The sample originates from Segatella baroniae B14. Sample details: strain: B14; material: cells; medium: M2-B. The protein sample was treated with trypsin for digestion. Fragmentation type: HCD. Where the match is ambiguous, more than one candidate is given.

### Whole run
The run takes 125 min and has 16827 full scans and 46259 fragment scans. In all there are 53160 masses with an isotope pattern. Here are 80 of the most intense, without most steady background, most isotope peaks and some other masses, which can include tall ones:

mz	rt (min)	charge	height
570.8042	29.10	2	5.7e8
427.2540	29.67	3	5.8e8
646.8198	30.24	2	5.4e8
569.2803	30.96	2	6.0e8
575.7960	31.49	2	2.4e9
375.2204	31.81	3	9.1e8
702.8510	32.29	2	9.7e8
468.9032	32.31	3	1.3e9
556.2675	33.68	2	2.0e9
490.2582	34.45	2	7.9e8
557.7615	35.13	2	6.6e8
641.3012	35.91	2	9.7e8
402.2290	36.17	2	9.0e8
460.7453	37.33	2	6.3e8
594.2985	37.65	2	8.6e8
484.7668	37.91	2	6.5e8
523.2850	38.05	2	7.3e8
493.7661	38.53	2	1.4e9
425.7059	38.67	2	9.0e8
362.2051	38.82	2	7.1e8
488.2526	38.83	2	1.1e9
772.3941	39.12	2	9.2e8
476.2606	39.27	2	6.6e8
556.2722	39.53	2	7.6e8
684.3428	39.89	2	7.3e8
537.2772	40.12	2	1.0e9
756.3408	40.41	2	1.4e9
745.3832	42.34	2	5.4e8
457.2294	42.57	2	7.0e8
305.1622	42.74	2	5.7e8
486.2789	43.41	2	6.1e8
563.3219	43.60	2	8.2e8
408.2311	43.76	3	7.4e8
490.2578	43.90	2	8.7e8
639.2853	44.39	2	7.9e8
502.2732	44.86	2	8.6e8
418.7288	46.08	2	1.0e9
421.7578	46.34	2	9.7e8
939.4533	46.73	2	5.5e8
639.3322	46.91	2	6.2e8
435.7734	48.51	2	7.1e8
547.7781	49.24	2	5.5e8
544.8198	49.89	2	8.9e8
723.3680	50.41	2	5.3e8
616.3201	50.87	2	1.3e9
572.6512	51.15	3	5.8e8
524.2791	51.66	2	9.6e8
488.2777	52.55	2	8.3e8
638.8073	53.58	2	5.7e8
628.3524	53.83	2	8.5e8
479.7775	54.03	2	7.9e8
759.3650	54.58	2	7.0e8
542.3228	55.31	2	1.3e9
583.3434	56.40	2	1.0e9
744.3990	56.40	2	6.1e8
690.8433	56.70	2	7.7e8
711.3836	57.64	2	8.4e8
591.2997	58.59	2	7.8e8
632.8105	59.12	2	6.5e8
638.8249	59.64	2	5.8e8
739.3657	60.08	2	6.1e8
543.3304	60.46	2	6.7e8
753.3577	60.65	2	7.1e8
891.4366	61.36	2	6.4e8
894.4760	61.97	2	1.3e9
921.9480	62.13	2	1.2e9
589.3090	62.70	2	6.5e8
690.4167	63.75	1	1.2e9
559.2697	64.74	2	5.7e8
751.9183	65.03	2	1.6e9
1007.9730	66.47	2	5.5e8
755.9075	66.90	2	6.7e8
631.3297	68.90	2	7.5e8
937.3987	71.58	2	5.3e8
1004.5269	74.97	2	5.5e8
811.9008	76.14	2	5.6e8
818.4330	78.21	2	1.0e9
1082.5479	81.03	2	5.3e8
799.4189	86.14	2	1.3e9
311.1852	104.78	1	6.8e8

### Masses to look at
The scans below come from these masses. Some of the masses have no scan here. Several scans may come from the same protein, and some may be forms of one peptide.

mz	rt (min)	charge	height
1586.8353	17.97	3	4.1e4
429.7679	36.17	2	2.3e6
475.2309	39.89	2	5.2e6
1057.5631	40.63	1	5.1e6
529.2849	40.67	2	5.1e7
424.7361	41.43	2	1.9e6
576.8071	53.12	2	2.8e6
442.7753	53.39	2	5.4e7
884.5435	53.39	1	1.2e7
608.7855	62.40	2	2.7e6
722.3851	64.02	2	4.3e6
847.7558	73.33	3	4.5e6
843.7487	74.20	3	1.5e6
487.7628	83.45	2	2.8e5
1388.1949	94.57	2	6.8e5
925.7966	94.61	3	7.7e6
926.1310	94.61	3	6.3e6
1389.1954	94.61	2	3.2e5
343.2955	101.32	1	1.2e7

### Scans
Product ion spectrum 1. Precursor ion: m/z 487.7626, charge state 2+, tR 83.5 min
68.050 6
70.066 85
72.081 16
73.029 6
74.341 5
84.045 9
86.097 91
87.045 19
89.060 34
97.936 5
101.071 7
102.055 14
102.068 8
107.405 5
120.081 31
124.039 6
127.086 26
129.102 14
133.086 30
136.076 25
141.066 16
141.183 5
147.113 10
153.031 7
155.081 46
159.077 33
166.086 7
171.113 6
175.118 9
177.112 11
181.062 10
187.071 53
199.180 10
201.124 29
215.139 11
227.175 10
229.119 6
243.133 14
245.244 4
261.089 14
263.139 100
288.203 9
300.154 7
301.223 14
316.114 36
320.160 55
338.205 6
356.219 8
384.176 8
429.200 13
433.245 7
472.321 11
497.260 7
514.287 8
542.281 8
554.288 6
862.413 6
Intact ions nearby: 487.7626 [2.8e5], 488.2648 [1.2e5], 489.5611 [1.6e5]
Likeliest peptide: GEELLLGPF
Posterior probability: 99%
From: GAF domain protein (PBR_0178, D8DZX1, Segatella baroniae)
Matched peaks:
  70.066 imm(P)
  84.045 imm(E-H2O)
  86.097 imm(L/I)
  102.055 imm(E)
  120.081 imm(F)
  127.086 GP-CO internal
  155.081 GP internal
  159.077 a2
  166.086 y1
  171.113 LG internal
  187.071 b2
  199.180 LL-CO internal
  215.139 EL-CO internal
  227.175 LL internal
  243.133 EL internal
  263.139 y2
  316.114 b3
  320.160 y3
  338.205 ELL-H2O internal
  356.219 ELL internal
  429.200 b4
  433.245 y4
  514.287 a5
  542.281 b5

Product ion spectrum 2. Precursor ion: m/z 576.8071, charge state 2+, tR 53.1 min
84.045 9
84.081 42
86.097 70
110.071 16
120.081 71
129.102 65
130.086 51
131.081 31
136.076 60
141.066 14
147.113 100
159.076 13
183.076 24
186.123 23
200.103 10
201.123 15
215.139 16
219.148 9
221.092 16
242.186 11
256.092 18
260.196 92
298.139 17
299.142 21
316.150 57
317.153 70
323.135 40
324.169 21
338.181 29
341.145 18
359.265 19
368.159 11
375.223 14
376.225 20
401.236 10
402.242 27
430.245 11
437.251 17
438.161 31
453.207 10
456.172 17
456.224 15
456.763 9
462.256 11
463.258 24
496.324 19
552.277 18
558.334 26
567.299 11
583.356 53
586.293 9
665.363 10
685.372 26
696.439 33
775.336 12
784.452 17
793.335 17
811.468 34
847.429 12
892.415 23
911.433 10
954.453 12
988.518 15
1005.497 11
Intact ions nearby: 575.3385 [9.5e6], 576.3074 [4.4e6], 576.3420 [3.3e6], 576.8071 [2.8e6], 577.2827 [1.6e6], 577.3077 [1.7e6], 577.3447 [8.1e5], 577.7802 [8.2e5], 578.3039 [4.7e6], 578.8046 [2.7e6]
Likeliest peptide: no confident match

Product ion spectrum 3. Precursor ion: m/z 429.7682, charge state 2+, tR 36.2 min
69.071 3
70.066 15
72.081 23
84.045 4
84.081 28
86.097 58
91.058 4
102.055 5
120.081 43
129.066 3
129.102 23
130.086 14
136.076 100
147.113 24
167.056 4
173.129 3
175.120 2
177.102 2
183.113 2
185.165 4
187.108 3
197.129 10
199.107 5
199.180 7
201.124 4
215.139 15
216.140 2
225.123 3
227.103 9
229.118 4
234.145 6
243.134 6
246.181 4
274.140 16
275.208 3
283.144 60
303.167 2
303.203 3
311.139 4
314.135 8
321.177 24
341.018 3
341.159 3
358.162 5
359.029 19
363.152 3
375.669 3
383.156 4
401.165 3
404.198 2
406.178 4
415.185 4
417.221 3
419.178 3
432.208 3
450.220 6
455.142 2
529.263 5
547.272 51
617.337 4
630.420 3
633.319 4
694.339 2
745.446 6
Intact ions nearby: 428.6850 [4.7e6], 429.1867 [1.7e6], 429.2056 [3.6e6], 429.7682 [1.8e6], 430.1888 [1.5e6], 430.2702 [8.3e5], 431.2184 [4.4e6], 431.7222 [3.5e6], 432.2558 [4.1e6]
Likeliest peptide: IDELLKK
Posterior probability: 95%
From: Ribosome-binding factor A (rbfA, D8DT41, Segatella baroniae)
Matched peaks:
  84.045 imm(E-H2O)
  84.081 imm(K-NH3)
  86.097 imm(L/I)
  102.055 imm(E)
  129.102 y1-H2O
  130.086 y1-NH3
  147.113 y1
  201.124 a2
  229.118 b2
  275.208 y2
  358.162 b3
  630.420 y5
  745.446 y6
Further peaks fit a co-eluting peptide: YFPESSK, 2+, precursor 429.21. Ions: y2 234.145, b2 311.139, y3 321.177, y4 450.220, y5 547.272, y6 694.339

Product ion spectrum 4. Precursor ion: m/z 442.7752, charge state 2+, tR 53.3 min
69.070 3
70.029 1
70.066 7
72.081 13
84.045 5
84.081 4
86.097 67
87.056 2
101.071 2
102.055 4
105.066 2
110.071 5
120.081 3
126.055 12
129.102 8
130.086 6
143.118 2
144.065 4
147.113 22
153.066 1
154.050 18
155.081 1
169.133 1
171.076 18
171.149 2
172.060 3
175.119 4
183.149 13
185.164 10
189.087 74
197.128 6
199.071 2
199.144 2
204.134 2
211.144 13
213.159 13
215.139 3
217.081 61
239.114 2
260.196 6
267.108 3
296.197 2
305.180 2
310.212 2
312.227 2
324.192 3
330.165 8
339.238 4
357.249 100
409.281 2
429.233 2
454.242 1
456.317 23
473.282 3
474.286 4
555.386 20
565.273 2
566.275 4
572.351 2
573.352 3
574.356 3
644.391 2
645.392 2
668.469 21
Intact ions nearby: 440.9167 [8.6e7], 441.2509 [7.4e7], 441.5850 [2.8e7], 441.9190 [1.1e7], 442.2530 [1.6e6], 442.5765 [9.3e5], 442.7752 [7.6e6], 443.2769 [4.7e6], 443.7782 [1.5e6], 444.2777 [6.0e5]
Likeliest peptide: SEIVVPIK
Posterior probability: 99%
From: GAF domain protein (PBR_0178, D8DZX1, Segatella baroniae)
Matched peaks:
  70.066 imm(P)
  72.081 imm(V)
  84.045 imm(E-H2O)
  84.081 imm(K-NH3)
  86.097 imm(L/I)
  102.055 imm(E)
  129.102 y1-H2O
  130.086 y1-NH3
  147.113 y1
  169.133 VP-CO internal
  171.149 VV-CO internal
  183.149 PI-CO internal
  185.164 IV-CO internal
  189.087 a2
  197.128 VP internal
  199.071 b2-H2O
  199.144 VV internal
  211.144 PI internal
  213.159 IV internal
  217.081 b2
  260.196 y2
  296.197 VVP internal
  310.212 VPI internal
  312.227 IVV internal
  330.165 b3
  339.238 y3-H2O
  357.249 y3
  409.281 IVVP internal
  429.233 b4
  456.317 y4
  555.386 y5
  668.469 y6

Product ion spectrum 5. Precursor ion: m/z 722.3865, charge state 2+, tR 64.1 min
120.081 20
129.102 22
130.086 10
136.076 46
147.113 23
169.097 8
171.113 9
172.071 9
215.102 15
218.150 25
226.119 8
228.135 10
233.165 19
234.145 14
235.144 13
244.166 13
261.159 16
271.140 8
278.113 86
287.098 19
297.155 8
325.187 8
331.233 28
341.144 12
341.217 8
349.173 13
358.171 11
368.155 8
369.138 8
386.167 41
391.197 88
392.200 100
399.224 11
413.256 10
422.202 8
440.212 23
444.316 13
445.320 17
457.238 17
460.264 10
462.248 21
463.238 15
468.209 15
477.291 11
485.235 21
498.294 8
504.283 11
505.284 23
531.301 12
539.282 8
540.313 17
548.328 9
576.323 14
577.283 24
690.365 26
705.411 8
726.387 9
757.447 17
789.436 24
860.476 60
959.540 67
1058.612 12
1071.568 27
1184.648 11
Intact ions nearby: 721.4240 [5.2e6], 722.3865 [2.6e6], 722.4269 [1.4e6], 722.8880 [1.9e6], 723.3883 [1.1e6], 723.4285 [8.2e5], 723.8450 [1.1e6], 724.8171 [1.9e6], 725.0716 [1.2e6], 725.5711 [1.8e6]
Likeliest peptide: VDGNVVAVIDIDSK
Posterior probability: 99%
From: GAF domain protein (PBR_0178, D8DZX1, Segatella baroniae)
Matched peaks:
  129.102 y1-H2O
  130.086 y1-NH3
  147.113 y1
  215.102 b2
  234.145 y2
  271.140 GNV internal
  287.098 DGN internal
  349.173 y3
  358.171 a4
  368.155 b4-H2O
  369.138 b4-NH3
  386.167 b4
  399.224 AVID internal
  457.238 a5
  468.209 b5-NH3
  485.235 b5
  577.283 y5
  690.365 y6
  789.436 y7
  860.476 y8
  959.540 y9
  1058.612 y10

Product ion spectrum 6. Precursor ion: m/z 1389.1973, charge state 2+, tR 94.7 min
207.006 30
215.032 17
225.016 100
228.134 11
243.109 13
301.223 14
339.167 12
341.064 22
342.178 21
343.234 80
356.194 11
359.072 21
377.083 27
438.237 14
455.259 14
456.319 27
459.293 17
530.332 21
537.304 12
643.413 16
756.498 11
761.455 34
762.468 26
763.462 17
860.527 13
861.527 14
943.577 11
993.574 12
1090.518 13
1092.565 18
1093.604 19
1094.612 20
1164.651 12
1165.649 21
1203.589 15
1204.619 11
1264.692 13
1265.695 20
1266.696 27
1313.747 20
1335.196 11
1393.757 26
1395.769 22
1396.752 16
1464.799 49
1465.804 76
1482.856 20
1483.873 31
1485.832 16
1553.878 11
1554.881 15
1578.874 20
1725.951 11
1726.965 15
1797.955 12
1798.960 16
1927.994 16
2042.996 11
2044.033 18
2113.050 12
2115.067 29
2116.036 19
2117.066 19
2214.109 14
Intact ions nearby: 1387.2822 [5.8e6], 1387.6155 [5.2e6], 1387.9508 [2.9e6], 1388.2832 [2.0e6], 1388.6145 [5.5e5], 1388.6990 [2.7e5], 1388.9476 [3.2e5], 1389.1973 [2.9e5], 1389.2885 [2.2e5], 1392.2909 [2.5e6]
Likeliest peptide: ELESFDQEDQAGLEQLADLLAAQIK as its M+3 isotope
Posterior probability: 80%
Alternative assignments: ELESFDQEDQ[Deamidated]AGLEQLADLLAAQIK as its M+2 isotope 5%
From: GAF domain protein (PBR_0178, D8DZX1, Segatella baroniae)
Matched peaks (first sequence):
  459.293 y4
  530.332 y5
  643.413 y6
  756.498 y7
  1482.856 y14
  1553.878 y15
  1554.881 y15 13C

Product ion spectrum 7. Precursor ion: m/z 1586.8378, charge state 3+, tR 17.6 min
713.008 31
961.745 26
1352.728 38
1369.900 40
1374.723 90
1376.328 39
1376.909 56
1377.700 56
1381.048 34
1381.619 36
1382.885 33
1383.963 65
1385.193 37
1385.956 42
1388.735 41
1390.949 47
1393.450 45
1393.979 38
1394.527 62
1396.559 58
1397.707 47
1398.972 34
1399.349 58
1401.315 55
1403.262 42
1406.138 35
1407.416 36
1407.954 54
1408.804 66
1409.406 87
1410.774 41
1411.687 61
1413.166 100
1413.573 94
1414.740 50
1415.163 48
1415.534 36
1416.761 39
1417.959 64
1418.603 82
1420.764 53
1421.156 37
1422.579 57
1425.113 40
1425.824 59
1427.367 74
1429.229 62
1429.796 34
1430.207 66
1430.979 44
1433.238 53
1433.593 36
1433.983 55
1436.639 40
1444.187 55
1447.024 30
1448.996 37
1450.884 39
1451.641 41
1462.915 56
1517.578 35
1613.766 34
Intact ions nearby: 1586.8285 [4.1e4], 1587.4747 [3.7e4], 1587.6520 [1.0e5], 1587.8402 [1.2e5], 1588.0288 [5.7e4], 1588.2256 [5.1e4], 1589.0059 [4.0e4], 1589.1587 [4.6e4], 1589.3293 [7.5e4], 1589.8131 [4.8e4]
Likeliest peptide: unidentified

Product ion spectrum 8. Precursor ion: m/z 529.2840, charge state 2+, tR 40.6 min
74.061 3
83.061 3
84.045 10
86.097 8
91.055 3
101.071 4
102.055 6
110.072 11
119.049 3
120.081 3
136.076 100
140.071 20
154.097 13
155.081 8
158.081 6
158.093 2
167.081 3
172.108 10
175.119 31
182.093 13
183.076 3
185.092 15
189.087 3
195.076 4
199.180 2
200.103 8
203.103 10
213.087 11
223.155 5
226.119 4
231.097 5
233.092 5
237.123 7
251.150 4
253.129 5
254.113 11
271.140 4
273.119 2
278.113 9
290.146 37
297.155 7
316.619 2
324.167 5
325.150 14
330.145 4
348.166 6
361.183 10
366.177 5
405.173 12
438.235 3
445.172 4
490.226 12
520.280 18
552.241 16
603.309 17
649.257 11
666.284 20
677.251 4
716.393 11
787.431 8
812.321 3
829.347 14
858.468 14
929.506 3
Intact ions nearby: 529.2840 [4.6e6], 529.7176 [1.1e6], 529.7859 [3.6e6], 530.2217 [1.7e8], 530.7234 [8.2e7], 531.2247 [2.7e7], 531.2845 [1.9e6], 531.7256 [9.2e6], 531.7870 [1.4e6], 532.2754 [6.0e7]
Likeliest peptide: QAAALIEGER
Posterior probability: 99%
From: GAF domain protein (PBR_0178, D8DZX1, Segatella baroniae)
Matched peaks:
  84.045 imm(E-H2O)
  86.097 imm(L/I)
  101.071 a1
  102.055 imm(E)
  158.093 y1-NH3
  172.108 a2
  175.119 y1
  182.093 b2-H2O
  183.076 b2-NH3
  200.103 b2
  253.129 b3-H2O
  254.113 b3-NH3
  271.140 b3
  324.167 b4-H2O
  325.150 b4-NH3
  361.183 y3
  438.235 b5-NH3
  490.226 y4
  520.280 p-H2O 2+
  603.309 y5
  716.393 y6
  787.431 y7
  858.468 y8
  929.506 y9
Further peaks fit a co-eluting peptide: ETYNFDDR, 2+, precursor 530.22. Ions: b2 231.097, y2 290.146, y3 405.173, y4 552.241, y5 666.284, y6 829.347

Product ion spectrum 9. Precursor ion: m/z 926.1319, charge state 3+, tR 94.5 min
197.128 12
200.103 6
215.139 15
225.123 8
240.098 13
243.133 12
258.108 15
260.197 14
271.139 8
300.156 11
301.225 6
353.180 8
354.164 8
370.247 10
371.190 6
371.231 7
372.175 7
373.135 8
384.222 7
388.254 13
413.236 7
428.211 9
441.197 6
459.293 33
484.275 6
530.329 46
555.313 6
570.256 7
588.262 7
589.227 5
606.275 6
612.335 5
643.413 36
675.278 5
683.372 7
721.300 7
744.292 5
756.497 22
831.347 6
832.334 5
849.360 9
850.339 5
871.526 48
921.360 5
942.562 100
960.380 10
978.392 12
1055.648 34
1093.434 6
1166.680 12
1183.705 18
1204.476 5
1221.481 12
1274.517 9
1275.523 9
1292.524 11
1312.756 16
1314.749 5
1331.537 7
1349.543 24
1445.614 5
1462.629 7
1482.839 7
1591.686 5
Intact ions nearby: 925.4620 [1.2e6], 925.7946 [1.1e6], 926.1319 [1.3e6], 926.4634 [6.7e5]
Likeliest peptide: ELESFDQEDQAGLEQLADLLAAQIK as its M+2 isotope
Posterior probability: 99%
From: GAF domain protein (PBR_0178, D8DZX1, Segatella baroniae)
Matched peaks:
  200.103 QA internal
  215.139 a2
  225.123 b2-H2O
  240.098 QE-H2O internal
  243.133 b2
  258.108 QE internal
  260.197 y2
  271.139 AAQ internal
  300.156 GLE internal
  353.180 LEQ-H2O internal
  354.164 b3-H2O
  370.247 y3-H2O
  371.190 LEQ internal
  371.231 y3-NH3
  372.175 b3
  373.135 DQE internal
  384.222 LAAQ internal
  388.254 y3
  413.236 LADL internal
  428.211 GLEQ internal
  441.197 b4-H2O
  459.293 y4
  484.275 LEQL internal
  530.329 y5
  588.262 b5-H2O
  606.275 b5
  643.413 y6
  721.300 b6
  756.497 y7
  831.347 b7-H2O
  832.334 b7-NH3
  849.360 b7
  871.526 y8
  942.562 y9
  960.380 b8-H2O
  978.392 b8
  1055.648 y10
  1093.434 b9
  1166.680 y11-NH3
  1183.705 y11
  1204.476 b10-NH3
  1221.481 b10
  1274.517 b11-H2O
  1275.523 b11-H2O 13C
  1292.524 b11
  1312.756 y12
  1331.537 b12-H2O
  1349.543 b12
  1445.614 b13-NH3
  1462.629 b13
  1482.839 y14
  1591.686 b14

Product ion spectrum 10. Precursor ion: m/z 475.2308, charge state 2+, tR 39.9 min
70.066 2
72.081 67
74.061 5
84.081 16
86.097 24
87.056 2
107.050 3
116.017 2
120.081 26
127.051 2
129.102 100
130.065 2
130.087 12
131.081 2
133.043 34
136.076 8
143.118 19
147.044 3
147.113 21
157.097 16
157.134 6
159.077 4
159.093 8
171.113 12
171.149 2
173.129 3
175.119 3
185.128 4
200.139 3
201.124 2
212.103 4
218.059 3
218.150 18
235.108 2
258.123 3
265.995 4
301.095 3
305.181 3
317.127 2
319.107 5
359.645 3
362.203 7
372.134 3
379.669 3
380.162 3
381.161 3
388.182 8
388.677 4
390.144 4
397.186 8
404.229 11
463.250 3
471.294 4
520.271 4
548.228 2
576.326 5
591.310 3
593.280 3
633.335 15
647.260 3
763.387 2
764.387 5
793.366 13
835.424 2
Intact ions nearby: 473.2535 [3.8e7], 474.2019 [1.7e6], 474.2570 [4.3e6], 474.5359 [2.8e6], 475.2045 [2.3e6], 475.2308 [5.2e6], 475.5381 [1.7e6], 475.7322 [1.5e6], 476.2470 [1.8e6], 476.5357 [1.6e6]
Likeliest peptide: GVC[Carbamidomethyl]GTAWAK
Posterior probability: 98%
From: GAF domain protein (PBR_0178, D8DZX1, Segatella baroniae)
Matched peaks:
  72.081 imm(V)
  74.061 imm(T)
  84.081 imm(K-NH3)
  129.102 a2
  130.087 y1-NH3
  131.081 GT-CO internal
  133.043 imm(C(cam))
  147.113 y1
  157.097 b2
  159.077 GT internal
  159.093 imm(W)
  200.139 y2-H2O
  201.124 y2-NH3
  218.059 C[Carbamidomethyl]G internal
  218.150 y2
  258.123 AW internal
  301.095 C[Carbamidomethyl]GT-H2O internal
  317.127 b3
  319.107 C[Carbamidomethyl]GT internal
  388.182 y7-H2O 2+
  388.677 y7-NH3 2+
  390.144 C[Carbamidomethyl]GTA internal
  397.186 y7 2+
  404.229 y3
  633.335 y6
  793.366 y7

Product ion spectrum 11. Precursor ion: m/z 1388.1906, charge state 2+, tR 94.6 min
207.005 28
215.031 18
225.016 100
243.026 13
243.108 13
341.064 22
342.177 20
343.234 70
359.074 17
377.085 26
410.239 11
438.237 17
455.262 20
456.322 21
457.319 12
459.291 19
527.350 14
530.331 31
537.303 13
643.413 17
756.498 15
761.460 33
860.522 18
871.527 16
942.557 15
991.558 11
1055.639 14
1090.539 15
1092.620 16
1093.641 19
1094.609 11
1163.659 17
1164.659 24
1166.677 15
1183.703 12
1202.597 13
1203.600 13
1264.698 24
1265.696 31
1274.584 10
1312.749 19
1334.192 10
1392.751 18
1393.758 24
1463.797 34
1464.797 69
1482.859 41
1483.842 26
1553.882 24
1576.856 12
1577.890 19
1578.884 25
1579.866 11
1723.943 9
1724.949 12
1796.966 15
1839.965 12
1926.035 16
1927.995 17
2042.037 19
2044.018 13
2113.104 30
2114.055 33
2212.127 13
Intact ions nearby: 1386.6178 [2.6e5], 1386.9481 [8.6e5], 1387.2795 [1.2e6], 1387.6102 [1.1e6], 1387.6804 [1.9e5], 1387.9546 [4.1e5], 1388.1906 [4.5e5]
Likeliest peptide: ELESFDQEDQAGLEQLADLLAAQIK as its M+1 isotope
Posterior probability: 98%
From: GAF domain protein (PBR_0178, D8DZX1, Segatella baroniae)
Matched peaks:
  459.291 y4
  530.331 y5
  643.413 y6
  756.498 y7
  871.527 y8
  942.557 y9
  1055.639 y10
  1166.677 y11-NH3
  1183.703 y11
  1312.749 y12
  1482.859 y14
  1553.882 y15
  1796.966 y17
  1926.035 y18

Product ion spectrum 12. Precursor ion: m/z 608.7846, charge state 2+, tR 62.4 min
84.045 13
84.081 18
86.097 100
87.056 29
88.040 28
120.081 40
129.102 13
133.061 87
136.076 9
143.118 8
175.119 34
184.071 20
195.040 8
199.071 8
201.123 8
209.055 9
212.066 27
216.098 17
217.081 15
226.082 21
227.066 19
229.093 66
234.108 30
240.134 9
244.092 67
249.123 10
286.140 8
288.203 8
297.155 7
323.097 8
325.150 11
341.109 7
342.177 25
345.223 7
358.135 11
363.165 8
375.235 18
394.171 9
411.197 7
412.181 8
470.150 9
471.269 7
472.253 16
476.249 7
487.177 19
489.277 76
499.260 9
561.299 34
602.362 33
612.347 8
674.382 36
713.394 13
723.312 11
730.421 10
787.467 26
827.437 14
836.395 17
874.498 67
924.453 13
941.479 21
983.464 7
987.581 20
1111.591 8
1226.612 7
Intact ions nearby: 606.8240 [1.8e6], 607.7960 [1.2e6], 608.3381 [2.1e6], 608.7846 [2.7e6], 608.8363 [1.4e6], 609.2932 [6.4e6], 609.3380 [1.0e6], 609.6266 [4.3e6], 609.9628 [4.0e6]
Likeliest peptide: KAEFSC[Carbamidomethyl]LFTN
Posterior probability: 99%
From: GAF domain protein (PBR_0178, D8DZX1, Segatella baroniae)
Matched peaks:
  84.045 imm(E-H2O)
  84.081 imm(K-NH3)
  86.097 imm(L/I)
  87.056 imm(N)
  120.081 imm(F)
  133.061 y1
  216.098 y2-H2O
  217.081 y2-NH3
  234.108 y2
  363.165 y3-H2O
  476.249 b4
  723.312 b6
  836.395 b7
  983.464 b8
Further peaks fit a co-eluting peptide: NNLSLISEVAR, 2+, precursor 608.34. Ions: y1 175.119, b2 229.093, b3 342.177, y3 345.223, y5 561.299, y6 674.382, y7 787.467, y8 874.498, y9 987.581

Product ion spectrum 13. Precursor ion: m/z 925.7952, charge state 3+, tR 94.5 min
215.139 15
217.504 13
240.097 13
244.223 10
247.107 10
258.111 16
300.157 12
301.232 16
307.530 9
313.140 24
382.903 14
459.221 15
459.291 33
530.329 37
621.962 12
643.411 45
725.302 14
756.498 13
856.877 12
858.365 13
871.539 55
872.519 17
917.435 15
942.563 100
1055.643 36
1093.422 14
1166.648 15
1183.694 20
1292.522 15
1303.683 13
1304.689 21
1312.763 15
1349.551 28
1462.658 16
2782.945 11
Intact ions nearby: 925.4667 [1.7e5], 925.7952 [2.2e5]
Likeliest peptide: ELESFDQEDQAGLEQLADLLAAQIK as its M+1 isotope
Posterior probability: 99%
From: GAF domain protein (PBR_0178, D8DZX1, Segatella baroniae)
Matched peaks:
  215.139 a2
  240.097 QE-H2O internal
  258.111 QE internal
  300.157 GLE internal
  459.291 y4
  530.329 y5
  643.411 y6
  756.498 y7
  871.539 y8
  942.563 y9
  1055.643 y10
  1093.422 b9
  1183.694 y11
  1292.522 b11
  1312.763 y12
  1349.551 b12
  1462.658 b13

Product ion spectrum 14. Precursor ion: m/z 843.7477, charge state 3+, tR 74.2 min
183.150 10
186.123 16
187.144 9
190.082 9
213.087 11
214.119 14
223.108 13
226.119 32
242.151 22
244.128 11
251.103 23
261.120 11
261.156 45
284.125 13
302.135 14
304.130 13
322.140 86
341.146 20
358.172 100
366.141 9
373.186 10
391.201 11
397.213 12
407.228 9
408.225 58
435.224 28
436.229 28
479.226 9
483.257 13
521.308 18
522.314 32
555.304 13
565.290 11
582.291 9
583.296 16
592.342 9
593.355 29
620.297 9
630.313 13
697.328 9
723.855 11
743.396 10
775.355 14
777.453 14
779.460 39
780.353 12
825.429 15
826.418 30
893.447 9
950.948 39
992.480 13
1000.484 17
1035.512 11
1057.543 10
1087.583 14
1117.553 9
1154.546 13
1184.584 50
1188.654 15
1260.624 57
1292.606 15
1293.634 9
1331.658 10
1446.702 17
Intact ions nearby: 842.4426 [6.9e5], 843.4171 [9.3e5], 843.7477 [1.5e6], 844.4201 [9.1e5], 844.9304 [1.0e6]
Likeliest peptide: AETIIVPDVEEFPGHIAC[Carbamidomethyl]SSLSR as its M+2 isotope
Posterior probability: 80%
From: GAF domain protein (PBR_0178, D8DZX1, Segatella baroniae), if the peptide is right
Matched peaks:
  284.125 b3-H2O
  302.135 b3
  397.213 b4-H2O
  780.353 y7
  893.447 y8
  950.948 y17 2+
  1000.484 y18 2+
  1184.584 y11
  1331.658 y12

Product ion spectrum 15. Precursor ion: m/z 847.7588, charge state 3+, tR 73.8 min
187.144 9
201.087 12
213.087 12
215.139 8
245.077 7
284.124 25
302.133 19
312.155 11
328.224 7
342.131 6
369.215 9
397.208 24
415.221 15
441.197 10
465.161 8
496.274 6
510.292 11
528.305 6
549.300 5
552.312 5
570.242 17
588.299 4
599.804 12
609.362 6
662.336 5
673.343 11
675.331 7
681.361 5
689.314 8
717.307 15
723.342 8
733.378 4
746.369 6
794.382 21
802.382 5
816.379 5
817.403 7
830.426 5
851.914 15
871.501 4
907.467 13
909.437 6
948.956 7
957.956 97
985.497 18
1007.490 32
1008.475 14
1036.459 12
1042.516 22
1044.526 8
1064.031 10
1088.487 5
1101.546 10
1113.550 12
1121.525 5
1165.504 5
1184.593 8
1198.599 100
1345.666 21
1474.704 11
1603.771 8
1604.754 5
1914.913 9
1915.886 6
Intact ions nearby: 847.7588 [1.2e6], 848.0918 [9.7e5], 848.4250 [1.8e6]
Likeliest peptide: AETIIVPDVEEFPGHIAC[Propionamide]SSLSR
Posterior probability: 90%
From: GAF domain protein (PBR_0178, D8DZX1, Segatella baroniae)
Matched peaks:
  187.144 TI-CO internal
  201.087 b2
  213.087 PD internal
  215.139 TI internal
  284.124 b3-H2O
  302.133 b3
  312.155 VPD internal
  328.224 TII internal
  397.208 b4-H2O
  415.221 b4
  441.197 PDVE internal
  510.292 b5-H2O
  528.305 b5
  549.300 y5
  570.242 PDVEE internal
  599.804 y11 2+
  609.362 b6-H2O
  673.343 y12 2+
  717.307 PDVEEF internal
  723.342 y6
  794.382 y7
  802.382 y14 2+
  851.914 y15 2+
  907.467 y8
  909.437 y16 2+
  948.956 y17-H2O 2+
  957.956 y17 2+
  1007.490 y18 2+
  1044.526 y9
  1064.031 y19 2+
  1101.546 y10
  1198.599 y11
  1345.666 y12
  1474.704 y13
  1914.913 y17

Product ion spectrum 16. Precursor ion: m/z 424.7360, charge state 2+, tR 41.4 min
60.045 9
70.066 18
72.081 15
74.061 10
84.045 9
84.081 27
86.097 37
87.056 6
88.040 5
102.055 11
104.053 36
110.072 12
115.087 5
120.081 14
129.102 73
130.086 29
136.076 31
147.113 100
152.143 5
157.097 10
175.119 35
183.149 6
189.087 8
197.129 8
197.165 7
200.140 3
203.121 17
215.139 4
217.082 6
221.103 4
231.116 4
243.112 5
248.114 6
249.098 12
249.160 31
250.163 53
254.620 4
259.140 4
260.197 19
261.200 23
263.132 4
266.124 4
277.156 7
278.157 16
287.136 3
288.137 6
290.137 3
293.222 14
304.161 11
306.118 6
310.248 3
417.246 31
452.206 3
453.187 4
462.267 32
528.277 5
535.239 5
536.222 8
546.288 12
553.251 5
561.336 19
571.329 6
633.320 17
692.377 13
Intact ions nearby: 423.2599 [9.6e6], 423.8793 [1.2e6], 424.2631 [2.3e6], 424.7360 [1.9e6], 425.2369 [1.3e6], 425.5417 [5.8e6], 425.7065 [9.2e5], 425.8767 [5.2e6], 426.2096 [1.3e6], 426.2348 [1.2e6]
Likeliest peptide: GVMVSVTR
Posterior probability: 95%
From: Ribosome-binding factor A (rbfA, D8DT41, Segatella baroniae)
Matched peaks:
  60.045 imm(S)
  72.081 imm(V)
  74.061 imm(T)
  104.053 imm(M)
  129.102 a2
  157.097 b2
  175.119 y1
  259.140 y2-NH3
  288.137 b3
  462.267 y4
  561.336 y5
  692.377 y6

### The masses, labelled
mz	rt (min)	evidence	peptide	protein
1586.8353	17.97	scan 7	unlabelled	-
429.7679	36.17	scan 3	IDELLKK	rbfA
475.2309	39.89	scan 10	GVC[Carbamidomethyl]GTAWAK	GAF domain protein (D8DZX1)
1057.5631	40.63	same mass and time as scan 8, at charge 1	QAAALIEGER	GAF domain protein (D8DZX1)
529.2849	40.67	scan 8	QAAALIEGER	GAF domain protein (D8DZX1)
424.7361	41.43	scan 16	GVMVSVTR	rbfA
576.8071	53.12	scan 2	unlabelled	-
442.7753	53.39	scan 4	SEIVVPIK	GAF domain protein (D8DZX1)
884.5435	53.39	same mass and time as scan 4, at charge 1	SEIVVPIK	GAF domain protein (D8DZX1)
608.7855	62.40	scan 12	KAEFSC[Carbamidomethyl]LFTN	GAF domain protein (D8DZX1)
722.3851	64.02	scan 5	VDGNVVAVIDIDSK	GAF domain protein (D8DZX1)
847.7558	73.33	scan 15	AETIIVPDVEEFPGHIAC[Propionamide]SSLSR	GAF domain protein (D8DZX1)
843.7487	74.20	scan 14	AETIIVPDVEEFPGHIAC[Carbamidomethyl]SSLSR as its M+2 isotope (uncertain)	GAF domain protein (D8DZX1), if the peptide is right
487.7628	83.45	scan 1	GEELLLGPF	GAF domain protein (D8DZX1)
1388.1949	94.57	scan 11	ELESFDQEDQAGLEQLADLLAAQIK as its M+1 isotope	GAF domain protein (D8DZX1)
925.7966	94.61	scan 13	ELESFDQEDQAGLEQLADLLAAQIK as its M+1 isotope	GAF domain protein (D8DZX1)
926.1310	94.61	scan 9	ELESFDQEDQAGLEQLADLLAAQIK as its M+2 isotope	GAF domain protein (D8DZX1)
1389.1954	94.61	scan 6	ELESFDQEDQAGLEQLADLLAAQIK as its M+3 isotope (uncertain)	GAF domain protein (D8DZX1)
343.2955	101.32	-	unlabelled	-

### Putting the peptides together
- Scans 1, 4, 5, 6, 8, 9, 10, 11, 12, 13 and 15: 8 peptides of GAF domain protein (PBR_0178, D8DZX1, Segatella baroniae). These scans cover residues 14-23, 54-62 and 76-164 of its 164 residues. Scan 14 may belong here too.
- Scans 3 and 16: 2 peptides of Ribosome-binding factor A (rbfA, D8DT41, Segatella baroniae). These scans cover residues 30-37 and 105-111 of its 111 residues.